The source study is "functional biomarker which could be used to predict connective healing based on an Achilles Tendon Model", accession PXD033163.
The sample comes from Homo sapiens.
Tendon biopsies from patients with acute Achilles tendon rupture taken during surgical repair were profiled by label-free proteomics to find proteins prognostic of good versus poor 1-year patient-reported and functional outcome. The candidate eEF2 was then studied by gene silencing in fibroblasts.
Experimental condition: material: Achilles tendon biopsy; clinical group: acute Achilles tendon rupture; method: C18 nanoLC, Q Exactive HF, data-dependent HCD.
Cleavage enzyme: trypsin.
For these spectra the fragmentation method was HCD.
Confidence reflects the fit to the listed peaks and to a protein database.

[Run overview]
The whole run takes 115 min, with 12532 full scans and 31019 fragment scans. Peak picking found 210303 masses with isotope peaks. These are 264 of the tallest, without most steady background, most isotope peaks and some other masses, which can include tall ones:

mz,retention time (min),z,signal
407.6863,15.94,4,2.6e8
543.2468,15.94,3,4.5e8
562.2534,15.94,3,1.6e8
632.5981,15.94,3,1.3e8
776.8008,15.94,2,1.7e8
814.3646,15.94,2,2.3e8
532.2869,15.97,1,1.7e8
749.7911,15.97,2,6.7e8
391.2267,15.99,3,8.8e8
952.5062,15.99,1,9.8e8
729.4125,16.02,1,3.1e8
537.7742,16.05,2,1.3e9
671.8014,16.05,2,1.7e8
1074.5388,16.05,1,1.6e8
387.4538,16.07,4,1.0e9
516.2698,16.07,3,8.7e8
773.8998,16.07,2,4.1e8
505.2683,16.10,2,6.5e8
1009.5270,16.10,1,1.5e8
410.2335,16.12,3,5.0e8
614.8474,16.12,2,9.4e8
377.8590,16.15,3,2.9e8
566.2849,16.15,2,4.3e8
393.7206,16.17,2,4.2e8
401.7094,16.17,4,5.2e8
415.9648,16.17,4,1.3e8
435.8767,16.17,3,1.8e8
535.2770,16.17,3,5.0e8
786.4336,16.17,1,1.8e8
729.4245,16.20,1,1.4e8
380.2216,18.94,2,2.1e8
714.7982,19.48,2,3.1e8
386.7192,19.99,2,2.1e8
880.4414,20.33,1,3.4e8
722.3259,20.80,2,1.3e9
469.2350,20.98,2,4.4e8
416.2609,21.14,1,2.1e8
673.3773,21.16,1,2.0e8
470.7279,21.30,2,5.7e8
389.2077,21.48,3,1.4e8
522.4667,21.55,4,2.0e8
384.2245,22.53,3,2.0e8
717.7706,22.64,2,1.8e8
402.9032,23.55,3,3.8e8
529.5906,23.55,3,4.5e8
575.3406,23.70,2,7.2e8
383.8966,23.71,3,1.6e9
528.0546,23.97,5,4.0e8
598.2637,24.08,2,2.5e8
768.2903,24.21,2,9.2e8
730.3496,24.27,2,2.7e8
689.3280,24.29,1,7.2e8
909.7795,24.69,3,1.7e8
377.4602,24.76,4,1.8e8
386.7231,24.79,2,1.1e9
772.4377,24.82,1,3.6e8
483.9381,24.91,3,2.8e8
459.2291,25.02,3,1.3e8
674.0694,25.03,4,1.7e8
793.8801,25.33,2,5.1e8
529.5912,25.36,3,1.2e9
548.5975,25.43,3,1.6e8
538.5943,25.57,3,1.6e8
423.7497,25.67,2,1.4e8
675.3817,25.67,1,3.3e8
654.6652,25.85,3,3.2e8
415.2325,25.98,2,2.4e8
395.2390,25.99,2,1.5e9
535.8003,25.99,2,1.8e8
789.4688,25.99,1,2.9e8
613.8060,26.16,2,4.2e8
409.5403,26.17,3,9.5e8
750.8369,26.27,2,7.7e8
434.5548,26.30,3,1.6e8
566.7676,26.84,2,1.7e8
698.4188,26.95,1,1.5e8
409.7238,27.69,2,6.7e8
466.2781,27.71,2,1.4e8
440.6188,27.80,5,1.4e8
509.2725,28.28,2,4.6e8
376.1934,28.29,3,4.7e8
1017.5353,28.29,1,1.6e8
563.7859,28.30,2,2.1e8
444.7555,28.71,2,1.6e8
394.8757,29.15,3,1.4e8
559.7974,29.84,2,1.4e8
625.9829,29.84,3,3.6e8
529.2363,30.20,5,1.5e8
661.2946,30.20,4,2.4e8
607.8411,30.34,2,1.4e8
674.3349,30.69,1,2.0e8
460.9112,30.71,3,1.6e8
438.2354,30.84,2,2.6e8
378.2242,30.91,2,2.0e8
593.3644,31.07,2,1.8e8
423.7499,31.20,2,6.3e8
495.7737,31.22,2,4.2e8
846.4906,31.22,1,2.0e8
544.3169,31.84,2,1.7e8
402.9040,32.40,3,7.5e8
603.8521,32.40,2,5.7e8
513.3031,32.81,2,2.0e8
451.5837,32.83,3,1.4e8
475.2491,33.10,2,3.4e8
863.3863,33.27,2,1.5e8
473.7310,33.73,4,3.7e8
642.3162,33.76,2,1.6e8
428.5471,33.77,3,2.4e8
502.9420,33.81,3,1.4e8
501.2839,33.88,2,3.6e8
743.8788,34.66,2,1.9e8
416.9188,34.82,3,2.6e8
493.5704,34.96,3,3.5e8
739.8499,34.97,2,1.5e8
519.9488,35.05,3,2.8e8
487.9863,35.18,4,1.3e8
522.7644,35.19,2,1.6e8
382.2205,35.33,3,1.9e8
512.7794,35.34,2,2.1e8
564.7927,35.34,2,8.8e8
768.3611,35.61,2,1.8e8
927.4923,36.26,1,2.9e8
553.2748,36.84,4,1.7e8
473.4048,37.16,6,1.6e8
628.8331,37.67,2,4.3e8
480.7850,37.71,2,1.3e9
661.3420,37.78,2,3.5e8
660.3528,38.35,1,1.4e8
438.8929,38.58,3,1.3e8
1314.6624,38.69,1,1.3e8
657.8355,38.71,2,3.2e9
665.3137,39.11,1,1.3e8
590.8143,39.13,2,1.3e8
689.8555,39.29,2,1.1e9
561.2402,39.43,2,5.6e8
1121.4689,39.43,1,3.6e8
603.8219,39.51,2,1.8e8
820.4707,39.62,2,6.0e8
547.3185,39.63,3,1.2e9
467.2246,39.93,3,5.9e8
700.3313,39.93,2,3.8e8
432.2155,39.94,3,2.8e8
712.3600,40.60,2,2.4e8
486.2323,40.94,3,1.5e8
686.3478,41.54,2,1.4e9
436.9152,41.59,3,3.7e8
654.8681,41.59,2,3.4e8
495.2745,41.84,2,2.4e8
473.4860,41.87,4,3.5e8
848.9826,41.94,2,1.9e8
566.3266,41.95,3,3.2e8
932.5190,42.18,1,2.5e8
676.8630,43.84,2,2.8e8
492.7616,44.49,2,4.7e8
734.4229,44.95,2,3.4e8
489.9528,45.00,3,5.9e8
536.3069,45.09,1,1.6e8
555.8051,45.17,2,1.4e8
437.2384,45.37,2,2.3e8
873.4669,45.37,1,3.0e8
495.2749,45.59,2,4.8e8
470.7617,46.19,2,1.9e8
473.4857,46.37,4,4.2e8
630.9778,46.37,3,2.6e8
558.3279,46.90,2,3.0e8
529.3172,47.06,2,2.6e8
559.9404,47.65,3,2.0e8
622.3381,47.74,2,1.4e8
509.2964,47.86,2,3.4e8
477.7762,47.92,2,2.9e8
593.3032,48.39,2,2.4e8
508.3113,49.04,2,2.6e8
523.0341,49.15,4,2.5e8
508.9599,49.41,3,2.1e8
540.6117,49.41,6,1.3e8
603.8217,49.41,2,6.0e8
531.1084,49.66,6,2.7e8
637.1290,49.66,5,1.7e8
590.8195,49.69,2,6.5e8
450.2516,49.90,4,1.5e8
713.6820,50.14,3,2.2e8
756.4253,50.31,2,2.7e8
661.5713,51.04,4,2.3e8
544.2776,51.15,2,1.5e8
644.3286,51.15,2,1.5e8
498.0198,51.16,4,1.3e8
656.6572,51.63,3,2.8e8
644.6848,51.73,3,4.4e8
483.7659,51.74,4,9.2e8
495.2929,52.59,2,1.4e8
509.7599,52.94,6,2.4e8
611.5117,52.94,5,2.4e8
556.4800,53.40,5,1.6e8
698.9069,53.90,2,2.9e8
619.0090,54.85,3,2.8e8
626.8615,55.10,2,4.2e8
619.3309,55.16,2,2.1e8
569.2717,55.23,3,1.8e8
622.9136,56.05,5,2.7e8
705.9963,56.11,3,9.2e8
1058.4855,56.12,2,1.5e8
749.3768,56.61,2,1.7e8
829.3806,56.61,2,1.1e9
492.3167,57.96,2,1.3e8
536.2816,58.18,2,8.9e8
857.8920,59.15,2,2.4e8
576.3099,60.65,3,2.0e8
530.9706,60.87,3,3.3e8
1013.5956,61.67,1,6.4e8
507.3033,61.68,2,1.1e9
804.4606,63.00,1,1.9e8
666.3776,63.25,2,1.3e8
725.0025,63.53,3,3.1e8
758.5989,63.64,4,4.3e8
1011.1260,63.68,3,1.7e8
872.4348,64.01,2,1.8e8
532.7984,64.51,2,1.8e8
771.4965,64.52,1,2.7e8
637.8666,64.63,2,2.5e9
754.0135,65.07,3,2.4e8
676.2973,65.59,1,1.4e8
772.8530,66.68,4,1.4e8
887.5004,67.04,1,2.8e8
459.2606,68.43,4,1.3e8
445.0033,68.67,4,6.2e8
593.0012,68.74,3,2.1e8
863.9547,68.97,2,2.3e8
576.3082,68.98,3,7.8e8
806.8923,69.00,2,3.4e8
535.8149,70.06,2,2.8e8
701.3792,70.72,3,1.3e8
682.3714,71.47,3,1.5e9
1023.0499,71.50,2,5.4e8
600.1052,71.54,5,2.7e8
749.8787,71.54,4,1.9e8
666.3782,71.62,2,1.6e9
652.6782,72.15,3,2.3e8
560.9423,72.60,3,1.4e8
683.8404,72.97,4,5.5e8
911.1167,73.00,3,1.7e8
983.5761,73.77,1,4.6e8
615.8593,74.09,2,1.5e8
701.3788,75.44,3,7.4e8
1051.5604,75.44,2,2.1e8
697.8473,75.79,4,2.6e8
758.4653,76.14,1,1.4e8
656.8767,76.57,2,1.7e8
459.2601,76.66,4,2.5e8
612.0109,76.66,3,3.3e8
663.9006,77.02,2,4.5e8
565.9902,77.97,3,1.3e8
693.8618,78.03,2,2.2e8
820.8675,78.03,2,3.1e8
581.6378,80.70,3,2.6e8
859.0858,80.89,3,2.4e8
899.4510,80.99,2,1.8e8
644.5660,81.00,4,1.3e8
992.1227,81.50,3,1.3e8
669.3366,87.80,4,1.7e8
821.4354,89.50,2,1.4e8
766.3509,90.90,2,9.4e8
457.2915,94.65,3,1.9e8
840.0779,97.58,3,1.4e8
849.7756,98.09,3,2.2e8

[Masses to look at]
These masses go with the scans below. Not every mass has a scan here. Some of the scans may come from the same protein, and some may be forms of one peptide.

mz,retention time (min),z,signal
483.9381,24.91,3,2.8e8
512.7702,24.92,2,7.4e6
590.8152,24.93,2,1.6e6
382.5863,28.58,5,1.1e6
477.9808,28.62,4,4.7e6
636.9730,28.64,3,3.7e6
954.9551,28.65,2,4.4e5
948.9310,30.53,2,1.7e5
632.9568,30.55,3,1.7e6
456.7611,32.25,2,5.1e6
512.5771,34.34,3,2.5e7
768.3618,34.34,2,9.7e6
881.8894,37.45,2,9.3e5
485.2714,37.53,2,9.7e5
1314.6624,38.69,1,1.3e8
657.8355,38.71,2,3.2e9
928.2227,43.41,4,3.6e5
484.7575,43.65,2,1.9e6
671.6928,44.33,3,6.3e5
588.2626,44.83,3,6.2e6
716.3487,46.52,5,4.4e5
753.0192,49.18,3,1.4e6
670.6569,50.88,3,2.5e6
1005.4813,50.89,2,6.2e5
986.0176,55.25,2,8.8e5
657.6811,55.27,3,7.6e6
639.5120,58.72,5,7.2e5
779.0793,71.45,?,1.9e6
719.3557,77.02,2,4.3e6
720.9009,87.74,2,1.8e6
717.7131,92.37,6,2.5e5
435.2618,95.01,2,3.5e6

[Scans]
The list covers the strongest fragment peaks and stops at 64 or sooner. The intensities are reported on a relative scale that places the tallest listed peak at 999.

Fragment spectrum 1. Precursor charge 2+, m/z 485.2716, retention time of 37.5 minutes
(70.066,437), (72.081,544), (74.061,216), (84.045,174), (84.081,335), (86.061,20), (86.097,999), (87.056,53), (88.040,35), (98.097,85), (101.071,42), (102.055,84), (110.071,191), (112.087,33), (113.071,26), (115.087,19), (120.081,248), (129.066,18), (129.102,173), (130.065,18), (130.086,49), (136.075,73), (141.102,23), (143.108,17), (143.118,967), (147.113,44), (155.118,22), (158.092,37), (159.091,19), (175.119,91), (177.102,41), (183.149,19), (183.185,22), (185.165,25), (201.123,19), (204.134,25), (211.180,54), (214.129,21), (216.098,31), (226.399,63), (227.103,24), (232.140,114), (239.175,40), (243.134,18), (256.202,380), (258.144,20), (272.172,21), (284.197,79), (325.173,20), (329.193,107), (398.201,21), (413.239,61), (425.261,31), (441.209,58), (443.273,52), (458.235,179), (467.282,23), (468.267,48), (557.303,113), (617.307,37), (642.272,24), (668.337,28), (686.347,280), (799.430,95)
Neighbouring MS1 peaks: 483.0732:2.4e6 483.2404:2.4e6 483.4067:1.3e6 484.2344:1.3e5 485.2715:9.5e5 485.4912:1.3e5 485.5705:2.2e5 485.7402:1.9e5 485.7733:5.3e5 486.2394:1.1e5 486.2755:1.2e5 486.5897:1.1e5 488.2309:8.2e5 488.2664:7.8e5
Candidates: {"(cam)-LLEVPEGR": "90%"}
Annotation: 86.097 Imm-L/I, 143.118 a1+, 72.081 Imm-V, 70.066 Imm-P, 256.202 a2+, 686.347 y6+, 458.235 y4+, 84.045 Imm-E-H2O, 232.140 y2+, 557.303 y5+, 799.430 y7+, 175.119 y1+, 102.055 Imm-E, 284.197 b2+, 413.239 b3+, 441.209 y4-NH3+, 158.092 y1-NH3+, 112.087 Imm-R-NH3, 668.337 y6-H2O+, 227.103 int(PE), 214.129 y2-H2O+, 243.134 int(LE)

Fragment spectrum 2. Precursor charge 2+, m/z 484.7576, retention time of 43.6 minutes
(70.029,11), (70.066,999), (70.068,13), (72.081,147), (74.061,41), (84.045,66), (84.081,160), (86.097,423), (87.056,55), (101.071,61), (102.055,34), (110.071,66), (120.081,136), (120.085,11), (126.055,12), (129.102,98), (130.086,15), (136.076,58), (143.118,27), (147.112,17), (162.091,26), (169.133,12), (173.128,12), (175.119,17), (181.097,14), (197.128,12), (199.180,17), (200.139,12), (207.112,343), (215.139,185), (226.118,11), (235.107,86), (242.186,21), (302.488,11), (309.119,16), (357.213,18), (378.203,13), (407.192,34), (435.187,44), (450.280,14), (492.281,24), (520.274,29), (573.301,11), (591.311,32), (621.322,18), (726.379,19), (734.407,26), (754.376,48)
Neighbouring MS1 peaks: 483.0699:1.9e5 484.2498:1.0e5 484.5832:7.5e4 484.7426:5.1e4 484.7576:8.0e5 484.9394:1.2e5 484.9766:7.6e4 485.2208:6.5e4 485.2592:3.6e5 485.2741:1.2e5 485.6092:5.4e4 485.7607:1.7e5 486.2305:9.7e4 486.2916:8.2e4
Candidates: {"SFIKDYPV": "40%", "anything else": "60%"}
Annotation: 70.066 Imm-P, 86.097 Imm-L/I, 207.112 a2+, 215.139 y2+, 84.081 Imm-K-NH3, 72.081 Imm-V, 120.081 Imm-F, 235.107 b2+, 136.076 Imm-Y, 754.376 b6+, 407.192 int(KDY), 591.311 b5+, 520.274 int(IKDY), 734.407 y6+, 242.186 int(IK), 726.379 a6+, 357.213 int(IKD), 621.322 y5+, 378.203 y3+, 197.128 y2-H2O+, 573.301 b5-H2O+

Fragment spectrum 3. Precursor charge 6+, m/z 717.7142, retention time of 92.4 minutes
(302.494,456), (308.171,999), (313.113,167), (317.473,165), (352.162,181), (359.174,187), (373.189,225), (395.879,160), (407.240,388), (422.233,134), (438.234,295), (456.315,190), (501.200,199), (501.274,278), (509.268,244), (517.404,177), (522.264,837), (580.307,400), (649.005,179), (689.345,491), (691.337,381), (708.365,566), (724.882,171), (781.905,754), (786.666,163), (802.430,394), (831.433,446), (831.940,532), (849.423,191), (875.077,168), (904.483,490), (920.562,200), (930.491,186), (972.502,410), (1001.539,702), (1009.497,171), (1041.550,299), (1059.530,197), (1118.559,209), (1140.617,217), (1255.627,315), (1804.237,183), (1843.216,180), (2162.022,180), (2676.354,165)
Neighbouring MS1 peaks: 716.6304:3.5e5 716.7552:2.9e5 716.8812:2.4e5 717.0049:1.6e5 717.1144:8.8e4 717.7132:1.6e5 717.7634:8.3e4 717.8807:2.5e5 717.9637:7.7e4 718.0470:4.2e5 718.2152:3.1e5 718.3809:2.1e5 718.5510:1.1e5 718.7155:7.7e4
Candidates: {"(cam)-LHVDPENFRLLGNVLVC(cam)VLAHHFGKEFTPPVQAAYQK": "35%", "anything else": "65%"}
Annotation: 308.171 b2+, 522.264 b4+, 781.905 b13++, 1001.539 y9+, 708.365 y6+, 831.940 b14++ M+1, 904.483 y8+, 831.433 b14++, 580.307 y5+, 407.240 b3+, 691.337 y6-NH3+, 1255.627 y22-NH3++, 438.234 y3+, 501.274 y9++, 509.268 y4+, 373.189 int(LVC(cam)), 359.174 int(VC(cam)V), 352.162 int(HVD), 724.882 b12++

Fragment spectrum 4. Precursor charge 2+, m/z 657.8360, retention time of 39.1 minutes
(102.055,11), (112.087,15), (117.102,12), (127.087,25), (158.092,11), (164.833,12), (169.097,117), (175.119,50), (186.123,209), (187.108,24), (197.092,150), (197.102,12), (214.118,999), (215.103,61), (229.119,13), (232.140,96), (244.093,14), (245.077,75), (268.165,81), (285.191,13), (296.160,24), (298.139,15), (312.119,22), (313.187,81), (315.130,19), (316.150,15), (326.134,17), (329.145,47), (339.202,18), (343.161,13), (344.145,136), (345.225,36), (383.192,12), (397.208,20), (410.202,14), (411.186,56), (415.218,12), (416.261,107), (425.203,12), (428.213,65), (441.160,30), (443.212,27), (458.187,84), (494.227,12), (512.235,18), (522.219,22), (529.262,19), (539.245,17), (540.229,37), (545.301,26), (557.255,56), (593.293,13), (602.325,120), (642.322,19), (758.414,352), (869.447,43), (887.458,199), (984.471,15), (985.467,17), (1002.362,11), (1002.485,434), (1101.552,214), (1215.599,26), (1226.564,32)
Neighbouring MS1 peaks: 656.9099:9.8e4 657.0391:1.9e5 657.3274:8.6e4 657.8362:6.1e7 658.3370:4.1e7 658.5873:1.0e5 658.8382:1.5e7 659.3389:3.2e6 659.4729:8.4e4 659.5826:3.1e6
Candidates: {"VNVDEVGGEALGR": "99%"}
Annotation: 214.118 b2+, 1002.485 y10+, 758.414 y8+, 1101.552 y11+, 186.123 a2+, 887.458 y9+, 197.092 b2-NH3+, 344.145 int(VDE), 602.325 y6+, 416.261 y4+, 232.140 y2+, 458.187 int(NVDE), 313.187 b3+, 245.077 int(DE), 428.213 b4+, 215.103 int(VD), 557.255 b5+, 411.186 b4-NH3+, 175.119 y1+, 329.145 int(NVD), 869.447 y9-H2O+, 540.229 b5-NH3+, 345.225 y3+, 443.212 int(VDEV), 545.301 y5+, 1215.599 y12+, 187.108 int(VD-CO), 296.160 b3-NH3+, 315.130 int(GGEA), 529.262 a5+, 642.322 y7-NH3+, 326.134 int(VDE-H2O), 985.467 y10-H2O+ M+1, 539.245 b5-H2O+, 984.471 y10-H2O+, 112.087 Imm-R-NH3, 410.202 b4-H2O+, 244.093 int(GGE), 343.161 int(EVGG), 285.191 a3+, 229.119 int(EV), 102.055 Imm-E, 158.092 y1-NH3+

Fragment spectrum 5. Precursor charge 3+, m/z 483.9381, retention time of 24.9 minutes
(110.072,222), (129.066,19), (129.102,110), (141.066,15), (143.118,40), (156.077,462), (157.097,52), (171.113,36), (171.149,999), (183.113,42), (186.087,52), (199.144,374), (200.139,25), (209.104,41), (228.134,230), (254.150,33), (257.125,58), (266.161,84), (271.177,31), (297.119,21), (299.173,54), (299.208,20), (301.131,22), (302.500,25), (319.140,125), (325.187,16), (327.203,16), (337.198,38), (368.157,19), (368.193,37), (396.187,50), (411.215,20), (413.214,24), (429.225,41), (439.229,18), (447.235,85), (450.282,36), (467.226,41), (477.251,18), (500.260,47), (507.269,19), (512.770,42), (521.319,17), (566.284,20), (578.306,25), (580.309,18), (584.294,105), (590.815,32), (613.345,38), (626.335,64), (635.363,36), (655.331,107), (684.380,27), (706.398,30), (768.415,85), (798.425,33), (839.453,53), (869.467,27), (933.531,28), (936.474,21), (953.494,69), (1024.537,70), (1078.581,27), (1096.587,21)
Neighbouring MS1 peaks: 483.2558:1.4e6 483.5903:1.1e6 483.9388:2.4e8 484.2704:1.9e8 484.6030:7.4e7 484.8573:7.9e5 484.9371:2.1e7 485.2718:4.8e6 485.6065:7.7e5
Candidates: {"VVAGVANALAHKYH": "99%"}
Annotation: 171.149 a2+, 156.077 y1+, 199.144 b2+, 228.134 int(VAG), 110.072 Imm-H, 319.140 y2+, 129.102 int(GV-CO), 655.331 y5+, 584.294 y4+, 768.415 y6+, 447.235 y3+, 266.161 int(HK), 1024.537 y9+, 953.494 y8+, 626.335 y12++, 257.125 int(ANA), 299.173 int(NAL), 839.453 y7+, 186.087 int(AN), 157.097 int(GV), 500.260 int(AHKY), 512.770 y9++, 429.225 y3-H2O+, 209.104 int(AH), 143.118 int(VA-CO), 337.198 int(AHK), 171.113 int(VA), 450.282 int(LAHK), 590.815 y11++, 301.131 y2-H2O+, 936.474 y8-NH3+, 299.208 a4+, 566.284 y4-H2O+, 129.066 int(AG), 477.251 y8++, 327.203 b4+

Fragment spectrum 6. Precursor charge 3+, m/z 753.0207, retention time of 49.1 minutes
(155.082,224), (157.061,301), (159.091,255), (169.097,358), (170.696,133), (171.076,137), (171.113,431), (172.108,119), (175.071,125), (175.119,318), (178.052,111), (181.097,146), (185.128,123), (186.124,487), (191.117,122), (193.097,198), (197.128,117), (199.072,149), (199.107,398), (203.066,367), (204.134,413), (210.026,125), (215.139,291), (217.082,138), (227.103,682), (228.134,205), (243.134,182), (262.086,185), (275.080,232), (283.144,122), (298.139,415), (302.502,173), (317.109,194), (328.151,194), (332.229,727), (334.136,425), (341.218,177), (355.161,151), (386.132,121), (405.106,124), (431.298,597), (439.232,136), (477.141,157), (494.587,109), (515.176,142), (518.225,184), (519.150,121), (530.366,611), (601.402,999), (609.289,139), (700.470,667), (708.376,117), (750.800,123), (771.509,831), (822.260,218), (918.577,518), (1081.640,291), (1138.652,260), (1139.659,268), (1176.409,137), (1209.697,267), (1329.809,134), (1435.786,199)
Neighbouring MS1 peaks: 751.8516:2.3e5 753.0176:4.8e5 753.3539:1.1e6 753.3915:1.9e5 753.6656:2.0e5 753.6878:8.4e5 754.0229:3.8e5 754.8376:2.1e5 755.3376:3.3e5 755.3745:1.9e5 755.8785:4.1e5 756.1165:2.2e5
Candidates: {"SDNC(cam)EDTPEAGYFAIAVVK(carb)K": "85%", "anything else": "15%"}
Annotation: 771.509 y7+, 700.470 y6+, 918.577 y8+, 298.139 int(PEA), 203.066 b2+, 1081.640 y9+, 1139.659 y10+ M+1, 1209.697 y11+, 1138.652 y10+, 822.260 b7+, 1435.786 y13+, 317.109 b3+, 328.151 int(TPE), 518.225 int(PEAGY), 477.141 b4+, 355.161 int(PEAG), 1176.409 b11+, 175.071 a2+, 405.106 int(C(cam)ED), 519.150 int(DNC(cam)E)

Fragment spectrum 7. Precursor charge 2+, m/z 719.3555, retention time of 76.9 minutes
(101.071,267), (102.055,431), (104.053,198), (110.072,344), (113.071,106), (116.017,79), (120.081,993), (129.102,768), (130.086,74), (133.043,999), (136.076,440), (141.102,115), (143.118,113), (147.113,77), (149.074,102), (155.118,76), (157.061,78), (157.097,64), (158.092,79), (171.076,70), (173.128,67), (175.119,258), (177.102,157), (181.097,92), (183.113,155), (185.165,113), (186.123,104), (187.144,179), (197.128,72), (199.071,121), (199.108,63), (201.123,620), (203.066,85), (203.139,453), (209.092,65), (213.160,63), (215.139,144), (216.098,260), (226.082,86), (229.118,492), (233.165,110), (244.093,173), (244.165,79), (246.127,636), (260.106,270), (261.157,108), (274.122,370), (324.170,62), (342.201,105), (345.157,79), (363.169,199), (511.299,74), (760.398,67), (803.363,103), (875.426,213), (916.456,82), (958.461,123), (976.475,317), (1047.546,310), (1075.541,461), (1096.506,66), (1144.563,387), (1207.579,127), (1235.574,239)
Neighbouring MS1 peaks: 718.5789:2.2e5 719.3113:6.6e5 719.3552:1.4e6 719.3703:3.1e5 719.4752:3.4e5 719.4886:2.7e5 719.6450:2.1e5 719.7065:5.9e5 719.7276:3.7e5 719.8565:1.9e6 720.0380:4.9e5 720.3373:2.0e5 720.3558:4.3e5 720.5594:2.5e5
Candidates: {"DLLFRDDTVC(cam)LA": "99%"}
Annotation: 133.043 Imm-C(cam), 120.081 Imm-F, 201.123 a2+, 229.118 b2+, 1075.541 b9+, 203.139 y2+, 976.475 b8+, 1047.546 a9+, 1235.574 b10+, 875.426 b7+, 363.169 y3+, 1207.579 a10+, 958.461 b8-H2O+, 342.201 b3+, 345.157 y3-H2O+, 760.398 b6+, 1096.506 y9+

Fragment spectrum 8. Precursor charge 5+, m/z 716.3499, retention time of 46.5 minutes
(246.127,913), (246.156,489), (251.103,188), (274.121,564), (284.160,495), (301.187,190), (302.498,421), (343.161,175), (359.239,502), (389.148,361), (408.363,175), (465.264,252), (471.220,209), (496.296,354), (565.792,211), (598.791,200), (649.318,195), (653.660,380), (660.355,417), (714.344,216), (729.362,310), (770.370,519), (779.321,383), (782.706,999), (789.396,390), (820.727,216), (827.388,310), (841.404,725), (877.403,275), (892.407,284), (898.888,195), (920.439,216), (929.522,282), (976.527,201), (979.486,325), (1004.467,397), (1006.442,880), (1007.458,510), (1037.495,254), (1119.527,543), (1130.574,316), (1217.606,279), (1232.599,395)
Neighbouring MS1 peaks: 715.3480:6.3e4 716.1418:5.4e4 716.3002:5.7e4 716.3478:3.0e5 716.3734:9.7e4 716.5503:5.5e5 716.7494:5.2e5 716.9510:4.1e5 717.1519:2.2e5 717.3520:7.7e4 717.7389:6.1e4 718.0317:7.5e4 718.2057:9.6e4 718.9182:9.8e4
Candidates: {"NLNEKDYELLC(cam)LDGTRK(cam)PVEEYANC(cam)HLAR": "30%", "NLNEKDYELLC(cam)LDGTRKPVE(cam)EYANC(cam)HLAR": "20%", "NLNEKDYELLC(cam)LDGTRKPVEE(cam)YANC(cam)HLAR": "20%", "anything else": "30%"}
Too few site-determining ions to place the modification firmly.
Annotation (first sequence): 782.706 y19+++, 246.127 int(LC(cam)-CO), 1006.442 b8+, 841.404 y7+, 274.121 int(LC(cam)), 1119.527 b9+, 770.370 y6+, 359.239 y3+, 246.156 y2+, 1004.467 y8+, 1232.599 b10+, 389.148 int(C(cam)LD), 496.296 y4+, 979.486 y16++, 729.362 y18+++, 877.403 b7+, 714.344 b6+, 471.220 b4+

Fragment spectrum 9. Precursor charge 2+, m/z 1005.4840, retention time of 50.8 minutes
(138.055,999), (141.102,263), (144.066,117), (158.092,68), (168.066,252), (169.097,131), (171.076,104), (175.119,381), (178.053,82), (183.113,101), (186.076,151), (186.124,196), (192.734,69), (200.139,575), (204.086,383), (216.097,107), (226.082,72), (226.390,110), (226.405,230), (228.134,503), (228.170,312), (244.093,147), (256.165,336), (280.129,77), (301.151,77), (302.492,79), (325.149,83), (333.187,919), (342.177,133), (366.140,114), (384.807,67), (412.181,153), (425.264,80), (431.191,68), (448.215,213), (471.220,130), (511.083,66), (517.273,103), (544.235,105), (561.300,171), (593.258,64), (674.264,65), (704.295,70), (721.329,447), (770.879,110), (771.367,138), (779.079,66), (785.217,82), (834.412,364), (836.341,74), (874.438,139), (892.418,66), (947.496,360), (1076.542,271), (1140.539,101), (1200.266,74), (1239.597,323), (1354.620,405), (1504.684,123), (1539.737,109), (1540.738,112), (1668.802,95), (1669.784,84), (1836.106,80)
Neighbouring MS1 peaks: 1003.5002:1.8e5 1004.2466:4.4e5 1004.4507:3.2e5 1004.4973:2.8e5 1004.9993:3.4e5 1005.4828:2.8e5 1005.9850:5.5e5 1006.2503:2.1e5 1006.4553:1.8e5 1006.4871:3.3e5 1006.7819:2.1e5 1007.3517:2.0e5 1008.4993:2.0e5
Candidates: {"NLNEK(cam)DYELLC(cam)LDGTR": "90%"}
Annotation: 333.187 y3+, 200.139 a2+, 228.134 b2+, 721.329 y6+, 1354.620 y11+, 175.119 y1+, 834.412 y7+, 947.496 y8+, 1239.597 y10+, 1076.542 y9+, 448.215 y4+, 561.300 y5+, 244.093 int(NE), 771.367 b6+, 342.177 b3+, 471.220 b4+, 1540.738 y12+ M+1, 1539.737 y12+, 216.097 int(NE-CO), 544.235 int(NEK(cam)D), 1668.802 y13+, 325.149 b3-NH3+, 301.151 int(K(cam)D), 226.082 int(NE-H2O), 704.295 y6-NH3+, 431.191 y4-NH3+, 158.092 y1-NH3+, 593.258 int(EK(cam)DY)

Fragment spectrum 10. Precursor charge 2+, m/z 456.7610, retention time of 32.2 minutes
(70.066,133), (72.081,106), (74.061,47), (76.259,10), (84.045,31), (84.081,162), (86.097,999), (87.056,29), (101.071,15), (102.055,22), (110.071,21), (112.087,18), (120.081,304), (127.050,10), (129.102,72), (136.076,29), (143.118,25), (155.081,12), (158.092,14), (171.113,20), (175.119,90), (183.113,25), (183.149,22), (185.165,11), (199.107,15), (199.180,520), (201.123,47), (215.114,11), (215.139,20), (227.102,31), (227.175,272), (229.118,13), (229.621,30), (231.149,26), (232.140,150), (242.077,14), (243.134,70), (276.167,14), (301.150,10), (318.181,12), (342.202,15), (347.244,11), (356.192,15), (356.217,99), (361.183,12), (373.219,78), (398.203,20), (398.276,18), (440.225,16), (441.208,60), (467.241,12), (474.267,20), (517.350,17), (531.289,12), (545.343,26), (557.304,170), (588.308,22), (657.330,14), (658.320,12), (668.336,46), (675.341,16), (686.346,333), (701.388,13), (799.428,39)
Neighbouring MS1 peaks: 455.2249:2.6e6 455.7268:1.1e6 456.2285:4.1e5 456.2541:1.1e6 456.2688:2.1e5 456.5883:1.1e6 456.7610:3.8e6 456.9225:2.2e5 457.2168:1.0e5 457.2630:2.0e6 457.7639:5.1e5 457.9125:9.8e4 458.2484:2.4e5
Relative to scan 1, this peptide measures about 57.02 Da lighter. Recurring here: that scan's y1+, y2+, y5+, y6+ and y7+. Shifted by that mass: scan 1's b2+ to 227.175, b3+ to 356.217.
Candidates: {"LLEVPEGR": "99%"}
Annotation: 86.097 Imm-L/I, 199.180 a2+, 686.346 y6+, 227.175 b2+, 557.304 y5+, 232.140 y2+, 70.066 Imm-P, 72.081 Imm-V, 356.217 b3+, 175.119 y1+, 243.134 int(LE), 441.208 y4-NH3+, 201.123 int(EV-CO), 668.336 y6-H2O+, 799.428 y7+, 84.045 Imm-E-H2O, 227.102 int(PE), 229.621 y4++, 102.055 Imm-E, 215.139 int(LE-CO), 112.087 Imm-R-NH3, 440.225 y4-H2O+, 199.107 int(PE-CO), 342.202 int(LEV), 158.092 y1-NH3+, 229.118 int(EV), 361.183 y3+, 215.114 y2-NH3+

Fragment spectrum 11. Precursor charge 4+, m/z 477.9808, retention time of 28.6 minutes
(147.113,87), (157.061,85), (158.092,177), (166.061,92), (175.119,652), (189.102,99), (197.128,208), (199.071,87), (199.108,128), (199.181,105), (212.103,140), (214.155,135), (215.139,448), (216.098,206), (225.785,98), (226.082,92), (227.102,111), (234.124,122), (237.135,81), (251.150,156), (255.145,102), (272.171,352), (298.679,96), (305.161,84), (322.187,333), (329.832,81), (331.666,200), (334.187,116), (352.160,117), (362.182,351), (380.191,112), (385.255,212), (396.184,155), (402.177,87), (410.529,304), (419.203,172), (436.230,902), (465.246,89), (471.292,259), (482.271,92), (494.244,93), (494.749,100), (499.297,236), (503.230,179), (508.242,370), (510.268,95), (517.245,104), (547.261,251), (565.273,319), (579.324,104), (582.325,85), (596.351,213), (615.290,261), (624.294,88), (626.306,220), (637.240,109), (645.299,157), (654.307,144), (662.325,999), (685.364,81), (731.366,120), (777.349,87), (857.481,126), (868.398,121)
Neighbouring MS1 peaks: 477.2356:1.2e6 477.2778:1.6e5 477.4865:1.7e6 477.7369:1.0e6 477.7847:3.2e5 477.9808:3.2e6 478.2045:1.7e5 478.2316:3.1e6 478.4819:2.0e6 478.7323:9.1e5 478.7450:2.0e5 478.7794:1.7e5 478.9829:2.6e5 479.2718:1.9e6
Candidates: {"ELHC(cam)DKLHVDPENFR": "99%"}
Annotation: 662.325 y5+, 436.230 y3+, 175.119 y1+, 215.139 a2+, 508.242 b8-H2O++, 362.182 b3-H2O+, 322.187 y2+, 565.273 y4+, 615.290 b10-H2O++, 547.261 y4-H2O+, 331.666 y5++, 158.092 y1-NH3+, 419.203 y3-NH3+, 645.299 y5-NH3+, 251.150 int(LH), 199.108 int(PE-CO), 352.160 int(HVD), 380.191 b3+, 227.102 int(PE), 637.240 b5-H2O+, 517.245 b8++, 465.246 int(LHVD), 624.294 b10++, 777.349 y6+, 305.161 y2-NH3+, 237.135 int(HV)

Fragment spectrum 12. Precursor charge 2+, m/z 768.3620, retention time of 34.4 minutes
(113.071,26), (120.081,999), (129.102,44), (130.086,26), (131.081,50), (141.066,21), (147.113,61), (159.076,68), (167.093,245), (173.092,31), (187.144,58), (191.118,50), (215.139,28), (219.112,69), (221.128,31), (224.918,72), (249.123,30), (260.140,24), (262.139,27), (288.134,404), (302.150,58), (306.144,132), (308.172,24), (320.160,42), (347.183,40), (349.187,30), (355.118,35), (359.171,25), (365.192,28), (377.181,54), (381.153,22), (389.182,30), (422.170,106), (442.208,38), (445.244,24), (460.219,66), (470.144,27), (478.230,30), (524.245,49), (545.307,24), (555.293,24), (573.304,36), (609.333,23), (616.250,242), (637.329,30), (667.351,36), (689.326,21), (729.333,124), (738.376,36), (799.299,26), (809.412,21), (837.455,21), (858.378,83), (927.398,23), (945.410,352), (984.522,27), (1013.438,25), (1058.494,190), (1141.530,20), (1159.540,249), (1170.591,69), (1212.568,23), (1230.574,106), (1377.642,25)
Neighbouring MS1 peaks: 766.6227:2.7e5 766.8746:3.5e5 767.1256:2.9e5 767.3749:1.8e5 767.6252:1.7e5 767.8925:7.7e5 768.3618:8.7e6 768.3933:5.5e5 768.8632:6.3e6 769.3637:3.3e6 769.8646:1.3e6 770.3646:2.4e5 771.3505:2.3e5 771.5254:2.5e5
Candidates: {"GTFATLSELH(cam)C(cam)DK": "90%"}
Annotation: 120.081 Imm-F, 288.134 b3-H2O+, 945.410 y7+, 1159.540 y9+, 616.250 y4+, 1058.494 y8+, 306.144 b3+, 729.333 y5+, 1230.574 y10+, 422.170 y3+, 858.378 y6+, 219.112 int(FA), 159.076 b2+, 460.219 b5-H2O+, 147.113 y1+, 302.150 int(TFA-H2O), 187.144 int(TL-CO), 377.181 b4+, 191.118 int(FA-CO), 131.081 a2+, 524.245 int(SELH(cam)), 129.102 y1-H2O+, 320.160 int(TFA), 573.304 b6-H2O+, 355.118 int(H(cam)C(cam)), 173.092 int(AT), 221.128 int(TF-CO), 478.230 b5+, 249.123 int(TF), 349.187 a4+, 215.139 int(TL), 470.144 int(H(cam)C(cam)D), 262.139 y2+, 130.086 y1-NH3+, 1377.642 y11+, 359.171 b4-H2O+, 308.172 int(LH(cam)), 1212.568 y10-H2O+, 927.398 y7-H2O+, 689.326 y11++, 141.066 b2-H2O+, 1141.530 y9-H2O+

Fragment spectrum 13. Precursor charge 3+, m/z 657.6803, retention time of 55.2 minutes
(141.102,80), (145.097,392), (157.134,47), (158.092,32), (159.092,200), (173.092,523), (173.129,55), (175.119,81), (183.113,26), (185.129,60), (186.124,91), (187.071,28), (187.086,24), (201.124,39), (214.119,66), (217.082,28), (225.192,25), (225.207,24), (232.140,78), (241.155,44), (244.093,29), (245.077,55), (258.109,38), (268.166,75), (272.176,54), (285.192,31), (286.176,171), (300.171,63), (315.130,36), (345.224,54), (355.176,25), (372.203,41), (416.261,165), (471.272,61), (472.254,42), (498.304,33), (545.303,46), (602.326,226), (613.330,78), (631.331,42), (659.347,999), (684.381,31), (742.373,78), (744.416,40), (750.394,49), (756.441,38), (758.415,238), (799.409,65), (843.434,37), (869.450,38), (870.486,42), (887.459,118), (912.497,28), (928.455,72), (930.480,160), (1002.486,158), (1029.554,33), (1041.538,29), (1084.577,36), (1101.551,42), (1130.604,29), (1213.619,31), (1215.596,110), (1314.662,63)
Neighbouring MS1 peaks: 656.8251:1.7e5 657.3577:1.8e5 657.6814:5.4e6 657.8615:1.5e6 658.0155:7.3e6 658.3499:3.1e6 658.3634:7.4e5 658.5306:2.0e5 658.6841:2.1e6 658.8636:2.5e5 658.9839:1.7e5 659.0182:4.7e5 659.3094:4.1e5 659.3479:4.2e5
Compared with scan 4, the neutral mass is about 656.36 Da heavier. Recurring here: scan 4's y4+, y5+, y6+, y8+, y9+, y10+, y11+ and y12+. Shifted by that mass: that scan's b2+ to 870.486 (b8+ here), b4+ to 1084.577 (b10+ here), b5+ to 1213.619 (b11+ here).
Candidates: {"TALWGKVNVDEVGGEALGR": "99%"}
Annotation: 659.347 y7+, 173.092 b2+, 145.097 a2+, 758.415 y8+, 602.326 y6+, 159.092 Imm-W, 286.176 b3+, 416.261 y4+, 1002.486 y10+, 887.459 y9+, 1215.596 y12+, 186.124 int(GK), 175.119 y1+, 232.140 y2+, 268.166 b3-H2O+, 214.119 int(VN), 1314.662 y13+, 300.171 int(LW), 471.272 int(WGKV), 185.129 int(AL), 245.077 int(DE), 272.176 int(LW-CO), 345.224 y3+, 750.394 y15++, 157.134 int(AL-CO), 545.303 y5+, 870.486 b8+, 472.254 b4+, 1101.551 y11+, 372.203 int(WGK), 869.450 y9-H2O+, 258.109 int(GEA), 756.441 b7+, 843.434 y16++, 315.130 int(GGEA), 1084.577 b10+, 158.092 y1-NH3+, 285.192 int(GKV), 1213.619 b11+, 244.093 int(GGE), 187.071 int(GE), 217.082 int(DE-CO)

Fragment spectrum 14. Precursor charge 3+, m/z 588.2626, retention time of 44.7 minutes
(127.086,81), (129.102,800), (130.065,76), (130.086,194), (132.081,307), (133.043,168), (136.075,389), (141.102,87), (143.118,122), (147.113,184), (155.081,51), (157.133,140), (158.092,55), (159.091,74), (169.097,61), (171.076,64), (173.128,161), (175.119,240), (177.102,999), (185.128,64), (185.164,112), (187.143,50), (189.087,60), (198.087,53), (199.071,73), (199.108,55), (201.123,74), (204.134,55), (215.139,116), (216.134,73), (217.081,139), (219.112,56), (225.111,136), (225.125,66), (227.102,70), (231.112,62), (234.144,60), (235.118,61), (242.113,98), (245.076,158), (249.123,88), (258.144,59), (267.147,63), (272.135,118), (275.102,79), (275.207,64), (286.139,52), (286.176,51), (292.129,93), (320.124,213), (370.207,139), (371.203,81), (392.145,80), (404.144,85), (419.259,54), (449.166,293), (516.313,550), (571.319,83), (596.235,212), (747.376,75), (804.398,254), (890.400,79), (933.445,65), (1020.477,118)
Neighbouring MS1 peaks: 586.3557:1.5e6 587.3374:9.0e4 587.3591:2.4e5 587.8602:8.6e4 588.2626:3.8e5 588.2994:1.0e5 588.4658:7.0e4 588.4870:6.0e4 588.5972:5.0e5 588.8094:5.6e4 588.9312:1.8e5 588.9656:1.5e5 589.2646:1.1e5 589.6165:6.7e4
Candidates: {"(cam)-FDEFFSEGC(cam)APGSKK": "70%", "anything else": "30%"}
Annotation: 177.102 a1+, 129.102 y1-H2O+, 516.313 y5+, 449.166 b3+, 804.398 y8+, 320.124 b2+, 596.235 b4+, 130.086 y1-NH3+, 147.113 y1+, 133.043 Imm-C(cam), 370.207 int(PGSK), 1020.477 y10+, 242.113 int(PGS), 292.129 a2+, 392.145 int(DEF), 747.376 y7+, 933.445 y9+, 275.207 y2+, 419.259 y4+

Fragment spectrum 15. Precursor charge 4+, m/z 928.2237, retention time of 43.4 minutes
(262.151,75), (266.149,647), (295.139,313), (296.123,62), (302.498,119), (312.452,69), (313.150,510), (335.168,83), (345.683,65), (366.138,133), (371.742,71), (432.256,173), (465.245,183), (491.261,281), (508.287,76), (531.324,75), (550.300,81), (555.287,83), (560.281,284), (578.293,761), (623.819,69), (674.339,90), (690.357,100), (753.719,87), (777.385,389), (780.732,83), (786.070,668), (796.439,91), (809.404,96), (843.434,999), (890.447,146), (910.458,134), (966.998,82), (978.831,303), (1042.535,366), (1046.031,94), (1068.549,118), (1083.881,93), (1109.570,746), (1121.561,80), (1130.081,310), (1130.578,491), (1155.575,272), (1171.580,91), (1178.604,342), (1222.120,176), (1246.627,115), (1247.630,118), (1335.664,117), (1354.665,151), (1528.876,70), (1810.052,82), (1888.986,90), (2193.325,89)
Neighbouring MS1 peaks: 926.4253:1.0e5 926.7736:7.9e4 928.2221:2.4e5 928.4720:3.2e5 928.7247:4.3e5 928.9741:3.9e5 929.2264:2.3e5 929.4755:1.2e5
Candidates: {"AQPPAPQSPPAPQSPPAGTLSGLSQTHPSQ(deam)QHVGLSR": "85%", "AQPPAPQSPPAPQSPPAGTLSGLSQTHPSQQ(deam)HVGLSR": "10%"}
Too few site-determining ions to place the modification firmly.
Annotation (first sequence): 578.293 y16+++, 1109.570 y10+, 786.070 y23+++, 266.149 y7+++, 313.150 int(PQS), 1130.578 y22++ M+1, 777.385 b8+, 1042.535 b11+, 1178.604 y23++, 295.139 int(PQS-H2O), 1130.081 y22++, 491.261 int(PPAPQ), 465.245 b5+, 1222.120 y24++, 432.256 y4+, 1354.665 b14+, 910.458 y17++, 1247.630 y11+ M+1, 1246.627 y11+, 690.357 b7+, 1046.031 y20++, 796.439 y7+, 674.339 y12++, 753.719 y22+++, 555.287 y10++, 966.998 y18++, 262.151 y2+, 531.324 y5+, 623.819 y11++

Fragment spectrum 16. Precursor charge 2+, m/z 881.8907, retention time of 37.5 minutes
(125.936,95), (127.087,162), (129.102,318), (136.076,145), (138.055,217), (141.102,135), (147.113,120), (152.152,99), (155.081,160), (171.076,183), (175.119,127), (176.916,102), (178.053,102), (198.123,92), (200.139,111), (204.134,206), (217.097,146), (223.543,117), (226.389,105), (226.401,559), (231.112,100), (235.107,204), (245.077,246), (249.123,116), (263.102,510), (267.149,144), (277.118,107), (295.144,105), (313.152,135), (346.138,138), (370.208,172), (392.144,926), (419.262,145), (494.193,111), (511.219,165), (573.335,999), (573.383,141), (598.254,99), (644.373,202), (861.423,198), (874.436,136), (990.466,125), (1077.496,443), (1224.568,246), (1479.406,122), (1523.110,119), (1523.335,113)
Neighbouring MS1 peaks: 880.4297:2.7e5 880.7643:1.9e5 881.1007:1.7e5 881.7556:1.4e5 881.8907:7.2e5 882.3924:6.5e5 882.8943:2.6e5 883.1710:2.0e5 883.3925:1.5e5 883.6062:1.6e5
Candidates: {"FDEFFSEGC(cam)APGSK(cam)K": "70%", "anything else": "30%"}
Annotation: 573.335 y5+, 392.144 b3+, 263.102 b2+, 1077.496 y10+, 129.102 y1-H2O+, 245.077 int(DE), 1224.568 y11+, 235.107 a2+, 644.373 y6+, 861.423 y8+, 511.219 int(EFFS), 127.087 int(PG-CO), 155.081 int(PG), 419.262 y3+, 267.149 int(FF-CO), 313.152 int(APGS), 990.466 y9+, 147.113 y1+, 249.123 int(EF-CO), 277.118 int(EF), 295.144 int(FF)

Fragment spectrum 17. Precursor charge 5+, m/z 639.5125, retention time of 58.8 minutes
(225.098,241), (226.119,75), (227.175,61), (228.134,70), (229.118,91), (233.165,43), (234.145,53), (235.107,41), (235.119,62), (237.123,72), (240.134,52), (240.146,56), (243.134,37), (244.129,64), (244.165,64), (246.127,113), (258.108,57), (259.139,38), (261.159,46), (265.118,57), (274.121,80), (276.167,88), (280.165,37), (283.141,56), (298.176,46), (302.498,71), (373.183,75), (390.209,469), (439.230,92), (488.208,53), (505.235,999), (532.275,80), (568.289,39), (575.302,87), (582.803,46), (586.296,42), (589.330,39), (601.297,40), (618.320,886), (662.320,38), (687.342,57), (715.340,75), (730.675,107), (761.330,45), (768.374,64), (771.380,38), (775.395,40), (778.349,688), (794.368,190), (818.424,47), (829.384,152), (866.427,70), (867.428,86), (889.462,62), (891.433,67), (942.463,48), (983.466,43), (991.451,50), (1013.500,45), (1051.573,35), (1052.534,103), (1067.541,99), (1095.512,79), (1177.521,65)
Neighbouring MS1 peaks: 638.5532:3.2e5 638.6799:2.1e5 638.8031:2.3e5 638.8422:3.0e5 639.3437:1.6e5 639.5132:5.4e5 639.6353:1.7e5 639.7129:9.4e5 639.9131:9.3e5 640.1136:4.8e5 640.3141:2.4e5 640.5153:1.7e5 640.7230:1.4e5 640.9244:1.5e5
Candidates: {"HSTIFENLANK(cam)ADRDQYELLC(cam)LDNTR": "25%", "HSTIFENLANKADRDQYE(cam)LLC(cam)LDNTR": "15%", "HSTIFENLANKAD(cam)RDQYELLC(cam)LDNTR": "15%", "HSTIFENLANKADRD(cam)QYELLC(cam)LDNTR": "15%", "anything else": "30%"}
Too few site-determining ions to place the modification firmly.
Annotation (first sequence): 505.235 y4+, 618.320 y5+, 778.349 y6+, 390.209 y3+, 225.098 b2+, 829.384 b7+, 246.127 int(LC(cam)-CO), 730.675 b18+++, 439.230 b4+, 229.118 int(LD), 276.167 y2+, 274.121 int(LC(cam)), 1095.512 b18++, 715.340 b6+, 373.183 y3-NH3+, 228.134 int(NL), 891.433 y7+, 768.374 b19+++, 227.175 int(LL), 687.342 a6+, 488.208 y4-NH3+, 942.463 b8+, 261.159 int(IF), 761.330 y6-NH3+, 1013.500 b9+, 233.165 int(IF-CO), 586.296 b5+, 601.297 y5-NH3+, 568.289 b5-H2O+, 259.139 y2-NH3+, 243.134 int(EL)

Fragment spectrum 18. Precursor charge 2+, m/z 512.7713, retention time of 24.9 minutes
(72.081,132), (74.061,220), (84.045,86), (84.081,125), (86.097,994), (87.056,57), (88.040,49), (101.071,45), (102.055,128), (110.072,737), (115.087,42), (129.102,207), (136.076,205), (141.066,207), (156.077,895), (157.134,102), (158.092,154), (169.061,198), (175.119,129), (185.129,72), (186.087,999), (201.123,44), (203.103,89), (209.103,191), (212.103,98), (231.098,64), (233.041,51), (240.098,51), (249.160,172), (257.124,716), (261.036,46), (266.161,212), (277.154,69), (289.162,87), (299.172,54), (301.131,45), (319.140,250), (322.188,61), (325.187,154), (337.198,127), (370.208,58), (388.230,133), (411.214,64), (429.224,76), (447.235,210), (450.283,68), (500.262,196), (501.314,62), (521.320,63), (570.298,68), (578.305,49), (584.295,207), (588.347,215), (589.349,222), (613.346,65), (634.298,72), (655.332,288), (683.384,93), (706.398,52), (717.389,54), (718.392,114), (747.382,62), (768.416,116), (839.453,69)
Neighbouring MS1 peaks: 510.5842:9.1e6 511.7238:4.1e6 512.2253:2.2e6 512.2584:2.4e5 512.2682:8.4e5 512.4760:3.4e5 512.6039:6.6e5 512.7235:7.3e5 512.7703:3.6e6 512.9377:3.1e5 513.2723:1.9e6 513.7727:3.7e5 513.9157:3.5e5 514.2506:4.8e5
Against scan 5, the neutral mass is about 425.26 Da lighter. The two peak together, so the shorter may have broken off the longer in the ion source. The peaks in common include scan 5's y1+, y2+, y3+, y4+, y5+, y6+ and y7+.
Candidates: {"ANALAHKYH": "99%"}
Annotation: 186.087 b2+, 86.097 Imm-L/I, 156.077 y1+, 110.072 Imm-H, 257.124 b3+, 655.332 y5+, 319.140 y2+, 266.161 int(HK), 447.235 y3+, 584.295 y4+, 136.076 Imm-Y, 169.061 b2-NH3+, 500.262 int(AHKY), 209.103 int(AH), 158.092 a2+, 337.198 int(AHK), 84.081 Imm-K-NH3, 768.416 y6+, 157.134 int(AL-CO), 429.224 y3-H2O+, 185.129 int(AL), 839.453 y7+, 450.283 int(LAHK), 322.188 int(LAH), 370.208 b4+, 87.056 Imm-N, 299.172 int(NAL), 706.398 b7+, 240.098 b3-NH3+, 578.305 b6+, 301.131 y2-H2O+

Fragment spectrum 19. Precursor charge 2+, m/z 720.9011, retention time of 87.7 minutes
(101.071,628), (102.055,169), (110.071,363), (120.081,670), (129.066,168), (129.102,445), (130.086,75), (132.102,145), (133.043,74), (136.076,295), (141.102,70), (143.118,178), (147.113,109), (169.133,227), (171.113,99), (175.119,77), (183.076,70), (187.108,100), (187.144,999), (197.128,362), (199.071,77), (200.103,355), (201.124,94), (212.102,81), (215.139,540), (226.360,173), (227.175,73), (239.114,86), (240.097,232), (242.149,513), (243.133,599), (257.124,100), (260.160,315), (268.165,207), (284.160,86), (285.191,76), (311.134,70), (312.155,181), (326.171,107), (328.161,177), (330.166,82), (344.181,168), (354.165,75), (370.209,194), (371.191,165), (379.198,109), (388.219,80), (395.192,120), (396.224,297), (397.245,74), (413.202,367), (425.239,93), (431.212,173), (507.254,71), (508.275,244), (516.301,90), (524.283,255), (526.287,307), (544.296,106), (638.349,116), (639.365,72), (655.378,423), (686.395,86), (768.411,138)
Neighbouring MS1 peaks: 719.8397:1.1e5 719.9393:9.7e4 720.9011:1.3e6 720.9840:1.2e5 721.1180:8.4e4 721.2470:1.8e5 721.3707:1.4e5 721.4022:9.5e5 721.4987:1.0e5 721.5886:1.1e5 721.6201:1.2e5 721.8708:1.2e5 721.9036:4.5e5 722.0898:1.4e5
Candidates: {"TIESILEPVAQQI": "99%"}
Annotation: 187.144 a2+, 101.071 Imm-Q, 243.133 y2-NH3+, 215.139 b2+, 242.149 y2-H2O+, 655.378 y6+, 413.202 b4-H2O+, 197.128 b2-H2O+, 260.160 y2+, 526.287 b5-H2O+, 396.224 int(PVAQ), 524.283 int(PVAQQ), 268.165 int(PVA), 370.209 y3-H2O+, 312.155 int(IES-H2O), 328.161 int(AQQ), 431.212 b4+, 102.055 Imm-E, 344.181 b3+, 371.191 y3-NH3+, 132.102 y1+, 768.411 b7-H2O+, 638.349 y6-NH3+, 326.171 b3-H2O+, 544.296 b5+, 516.301 a5+, 330.166 int(IES), 388.219 y3+, 639.365 b6-H2O+

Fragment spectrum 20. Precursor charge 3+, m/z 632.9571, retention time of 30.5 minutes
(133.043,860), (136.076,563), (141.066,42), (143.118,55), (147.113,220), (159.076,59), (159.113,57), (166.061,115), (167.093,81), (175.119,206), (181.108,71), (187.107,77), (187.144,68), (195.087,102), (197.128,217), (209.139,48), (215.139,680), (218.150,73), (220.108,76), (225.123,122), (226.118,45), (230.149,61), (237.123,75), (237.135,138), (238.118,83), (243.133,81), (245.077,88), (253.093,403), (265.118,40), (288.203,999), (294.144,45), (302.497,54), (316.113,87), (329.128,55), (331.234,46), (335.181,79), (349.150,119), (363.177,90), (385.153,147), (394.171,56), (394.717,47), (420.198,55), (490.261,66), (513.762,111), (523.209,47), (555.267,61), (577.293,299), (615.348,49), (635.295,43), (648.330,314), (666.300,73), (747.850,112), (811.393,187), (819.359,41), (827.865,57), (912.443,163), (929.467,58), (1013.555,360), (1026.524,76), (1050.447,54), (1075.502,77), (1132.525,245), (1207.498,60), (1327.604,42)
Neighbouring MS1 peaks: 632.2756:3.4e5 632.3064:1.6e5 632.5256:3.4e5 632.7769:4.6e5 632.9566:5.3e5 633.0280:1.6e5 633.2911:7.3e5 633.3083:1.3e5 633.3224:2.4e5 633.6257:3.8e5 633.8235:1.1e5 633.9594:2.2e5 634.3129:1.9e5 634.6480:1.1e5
Candidates: {"EIC(cam)PAGHGYTYASSDIR": "99%"}
Annotation: 288.203 y2+, 133.043 Imm-C(cam), 215.139 a2+, 136.076 Imm-Y, 648.330 y6+, 577.293 y5+, 1132.525 y10+, 175.119 y1+, 811.393 y7+, 912.443 y8+, 385.153 b3-H2O+, 225.123 b2-H2O+, 747.850 y14++, 195.087 int(GH), 363.177 int(PAGH), 167.093 int(GH-CO), 243.133 b2+, 1075.502 y9+, 237.123 y4-NH3++, 490.261 y4+, 159.076 int(AS), 827.865 y15++, 420.198 int(PAGHG), 329.128 int(C(cam)PA), 226.118 int(PAG), 635.295 y11++, 141.066 int(AS-H2O), 819.359 y15-NH3++, 265.118 int(YT)

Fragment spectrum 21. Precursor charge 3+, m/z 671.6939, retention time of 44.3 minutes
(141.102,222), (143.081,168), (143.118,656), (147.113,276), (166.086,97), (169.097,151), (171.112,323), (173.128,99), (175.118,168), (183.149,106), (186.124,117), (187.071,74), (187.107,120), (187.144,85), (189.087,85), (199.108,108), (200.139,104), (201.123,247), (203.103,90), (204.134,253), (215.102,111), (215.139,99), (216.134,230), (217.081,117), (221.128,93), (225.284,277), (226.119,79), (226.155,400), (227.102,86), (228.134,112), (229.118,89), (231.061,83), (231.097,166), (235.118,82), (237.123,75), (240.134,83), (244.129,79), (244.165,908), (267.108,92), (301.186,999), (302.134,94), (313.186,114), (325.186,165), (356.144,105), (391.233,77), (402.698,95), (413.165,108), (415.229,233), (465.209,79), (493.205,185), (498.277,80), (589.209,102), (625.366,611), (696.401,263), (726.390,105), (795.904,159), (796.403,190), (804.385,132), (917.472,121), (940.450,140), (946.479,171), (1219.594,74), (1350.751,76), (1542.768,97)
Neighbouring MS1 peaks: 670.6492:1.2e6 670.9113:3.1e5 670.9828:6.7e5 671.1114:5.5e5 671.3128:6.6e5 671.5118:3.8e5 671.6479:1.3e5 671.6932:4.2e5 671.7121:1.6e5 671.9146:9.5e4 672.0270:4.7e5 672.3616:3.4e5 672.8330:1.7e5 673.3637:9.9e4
Candidates: unassigned

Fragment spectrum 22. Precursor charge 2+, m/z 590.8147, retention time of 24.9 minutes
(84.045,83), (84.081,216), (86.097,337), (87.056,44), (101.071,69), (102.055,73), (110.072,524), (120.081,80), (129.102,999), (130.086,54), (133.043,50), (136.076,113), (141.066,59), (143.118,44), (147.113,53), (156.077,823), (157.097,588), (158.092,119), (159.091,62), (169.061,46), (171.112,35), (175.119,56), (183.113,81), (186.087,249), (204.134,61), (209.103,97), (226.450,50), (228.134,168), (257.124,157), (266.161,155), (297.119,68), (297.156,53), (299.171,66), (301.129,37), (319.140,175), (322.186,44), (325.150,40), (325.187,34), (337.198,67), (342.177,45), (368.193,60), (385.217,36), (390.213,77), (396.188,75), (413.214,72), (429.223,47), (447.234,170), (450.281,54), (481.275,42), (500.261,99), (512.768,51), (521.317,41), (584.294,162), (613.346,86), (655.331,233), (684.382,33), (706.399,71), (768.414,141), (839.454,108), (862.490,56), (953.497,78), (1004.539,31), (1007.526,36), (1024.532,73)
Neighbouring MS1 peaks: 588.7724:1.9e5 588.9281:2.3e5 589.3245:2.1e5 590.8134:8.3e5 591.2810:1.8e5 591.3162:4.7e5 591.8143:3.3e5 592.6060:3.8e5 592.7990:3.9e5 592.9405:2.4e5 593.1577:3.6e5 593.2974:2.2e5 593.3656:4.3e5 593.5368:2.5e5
Compared with scan 18, this peptide measures about 156.09 Da heavier. The two peak together, so the shorter may have broken off the longer in the ion source. Shared peaks include that scan's y1+, y2+, y3+, y4+, y5+, y6+ and y7+. Shifted by that mass: that scan's b2+ to 342.177 (b4+ here), b3+ to 413.214 (b5+ here), b7+ to 862.490 (b9+ here).
Candidates: {"GVANALAHKYH": "99%"}
Annotation: 129.102 a2+, 156.077 y1+, 157.097 b2+, 110.072 Imm-H, 86.097 Imm-L/I, 186.087 int(AN), 655.331 y5+, 84.081 Imm-K-NH3, 319.140 y2+, 447.234 y3+, 228.134 b3+, 584.294 y4+, 257.124 int(ANA), 266.161 int(HK), 768.414 y6+, 158.092 int(AN-CO), 136.076 Imm-Y, 839.454 y7+, 500.261 int(AHKY), 209.103 int(AH), 953.497 y8+, 396.188 b5-NH3+, 1024.532 y9+, 413.214 b5+, 337.198 int(AHK), 299.171 int(NAL), 862.490 b9+, 450.281 int(LAHK), 512.768 y9++, 429.223 y3-H2O+, 342.177 b4+, 322.186 int(LAH), 143.118 int(VA-CO), 87.056 Imm-N, 325.150 b4-NH3+, 301.129 y2-H2O+, 385.217 a5+, 171.112 int(VA)

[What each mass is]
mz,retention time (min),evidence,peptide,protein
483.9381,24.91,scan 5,VVAGVANALAHKYH,HBB (or a close relative)
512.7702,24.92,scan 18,ANALAHKYH,HBB (or a close relative)
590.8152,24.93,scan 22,GVANALAHKYH,HBB (or a close relative)
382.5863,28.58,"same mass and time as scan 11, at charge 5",ELHC(cam)DKLHVDPENFR,HBB (or a close relative)
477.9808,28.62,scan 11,ELHC(cam)DKLHVDPENFR,HBB (or a close relative)
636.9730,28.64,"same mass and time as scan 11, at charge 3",ELHC(cam)DKLHVDPENFR,HBB (or a close relative)
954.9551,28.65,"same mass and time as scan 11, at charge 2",ELHC(cam)DKLHVDPENFR,HBB (or a close relative)
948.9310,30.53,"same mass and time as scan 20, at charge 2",EIC(cam)PAGHGYTYASSDIR,LTBP2
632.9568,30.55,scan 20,EIC(cam)PAGHGYTYASSDIR,LTBP2
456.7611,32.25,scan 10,LLEVPEGR,C1S (or a close relative)
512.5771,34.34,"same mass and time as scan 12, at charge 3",GTFATLSELH(cam)C(cam)DK,HBB (or a close relative)
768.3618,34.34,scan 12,GTFATLSELH(cam)C(cam)DK,HBB (or a close relative)
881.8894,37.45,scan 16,FDEFFSEGC(cam)APGSK(cam)K (uncertain),"TF, if the peptide is right"
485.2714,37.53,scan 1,(cam)-LLEVPEGR,C1S (or a close relative)
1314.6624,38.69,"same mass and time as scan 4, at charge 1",VNVDEVGGEALGR,HBB (or a close relative)
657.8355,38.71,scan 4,VNVDEVGGEALGR,HBB (or a close relative)
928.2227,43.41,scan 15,AQPPAPQSPPAPQSPPAGTLSGLSQTHPSQ(deam)QHVGLSR (site uncertain),LTBP2
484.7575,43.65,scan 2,SFIKDYPV (only a guess),"ENO1, if the peptide is right"
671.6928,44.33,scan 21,unknown,-
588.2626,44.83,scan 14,(cam)-FDEFFSEGC(cam)APGSKK (uncertain),"TF, if the peptide is right"
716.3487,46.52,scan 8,NLNEKDYELLC(cam)LDGTRK(cam)PVEEYANC(cam)HLAR (only a guess),"TF, if the peptide is right"
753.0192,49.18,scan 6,SDNC(cam)EDTPEAGYFAIAVVK(carb)K,TF
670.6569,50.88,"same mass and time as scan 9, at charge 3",NLNEK(cam)DYELLC(cam)LDGTR,TF
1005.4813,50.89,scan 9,NLNEK(cam)DYELLC(cam)LDGTR,TF
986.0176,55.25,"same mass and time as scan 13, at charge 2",TALWGKVNVDEVGGEALGR,HBB (or a close relative)
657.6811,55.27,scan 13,TALWGKVNVDEVGGEALGR,HBB (or a close relative)
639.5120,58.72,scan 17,HSTIFENLANK(cam)ADRDQYELLC(cam)LDNTR (only a guess),"TF, if the peptide is right"
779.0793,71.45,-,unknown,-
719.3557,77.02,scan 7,DLLFRDDTVC(cam)LA,TF
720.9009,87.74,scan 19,TIESILEPVAQQI,VCL
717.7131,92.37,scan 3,(cam)-LHVDPENFRLLGNVLVC(cam)VLAHHFGKEFTPPVQAAYQK (only a guess),"HBB (or a close relative), if the peptide is right"
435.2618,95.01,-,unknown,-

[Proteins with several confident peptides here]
- Scans 4, 5, 11, 12, 13, 18 and 22: 7 peptides of Hemoglobin subunit beta (HBB, P68871). These scans cover residues 13-31, 84-105 and 134-147 of its 147 residues. 4 of the peptides could also come from a close relative. Scan 3 may belong here too.
- Scans 6, 7 and 9: 3 peptides of Serotransferrin (TF, P02787). These scans cover residues 434-453, 572-587 and 647-658 of its 698 residues. Scans 8, 14, 16 and 17 may belong here too.
- Scans 15 and 20: 2 peptides of Latent-transforming growth factor beta-binding protein 2 (LTBP2, Q14767). These scans cover residues 260-296 and 722-738 of its 1821 residues.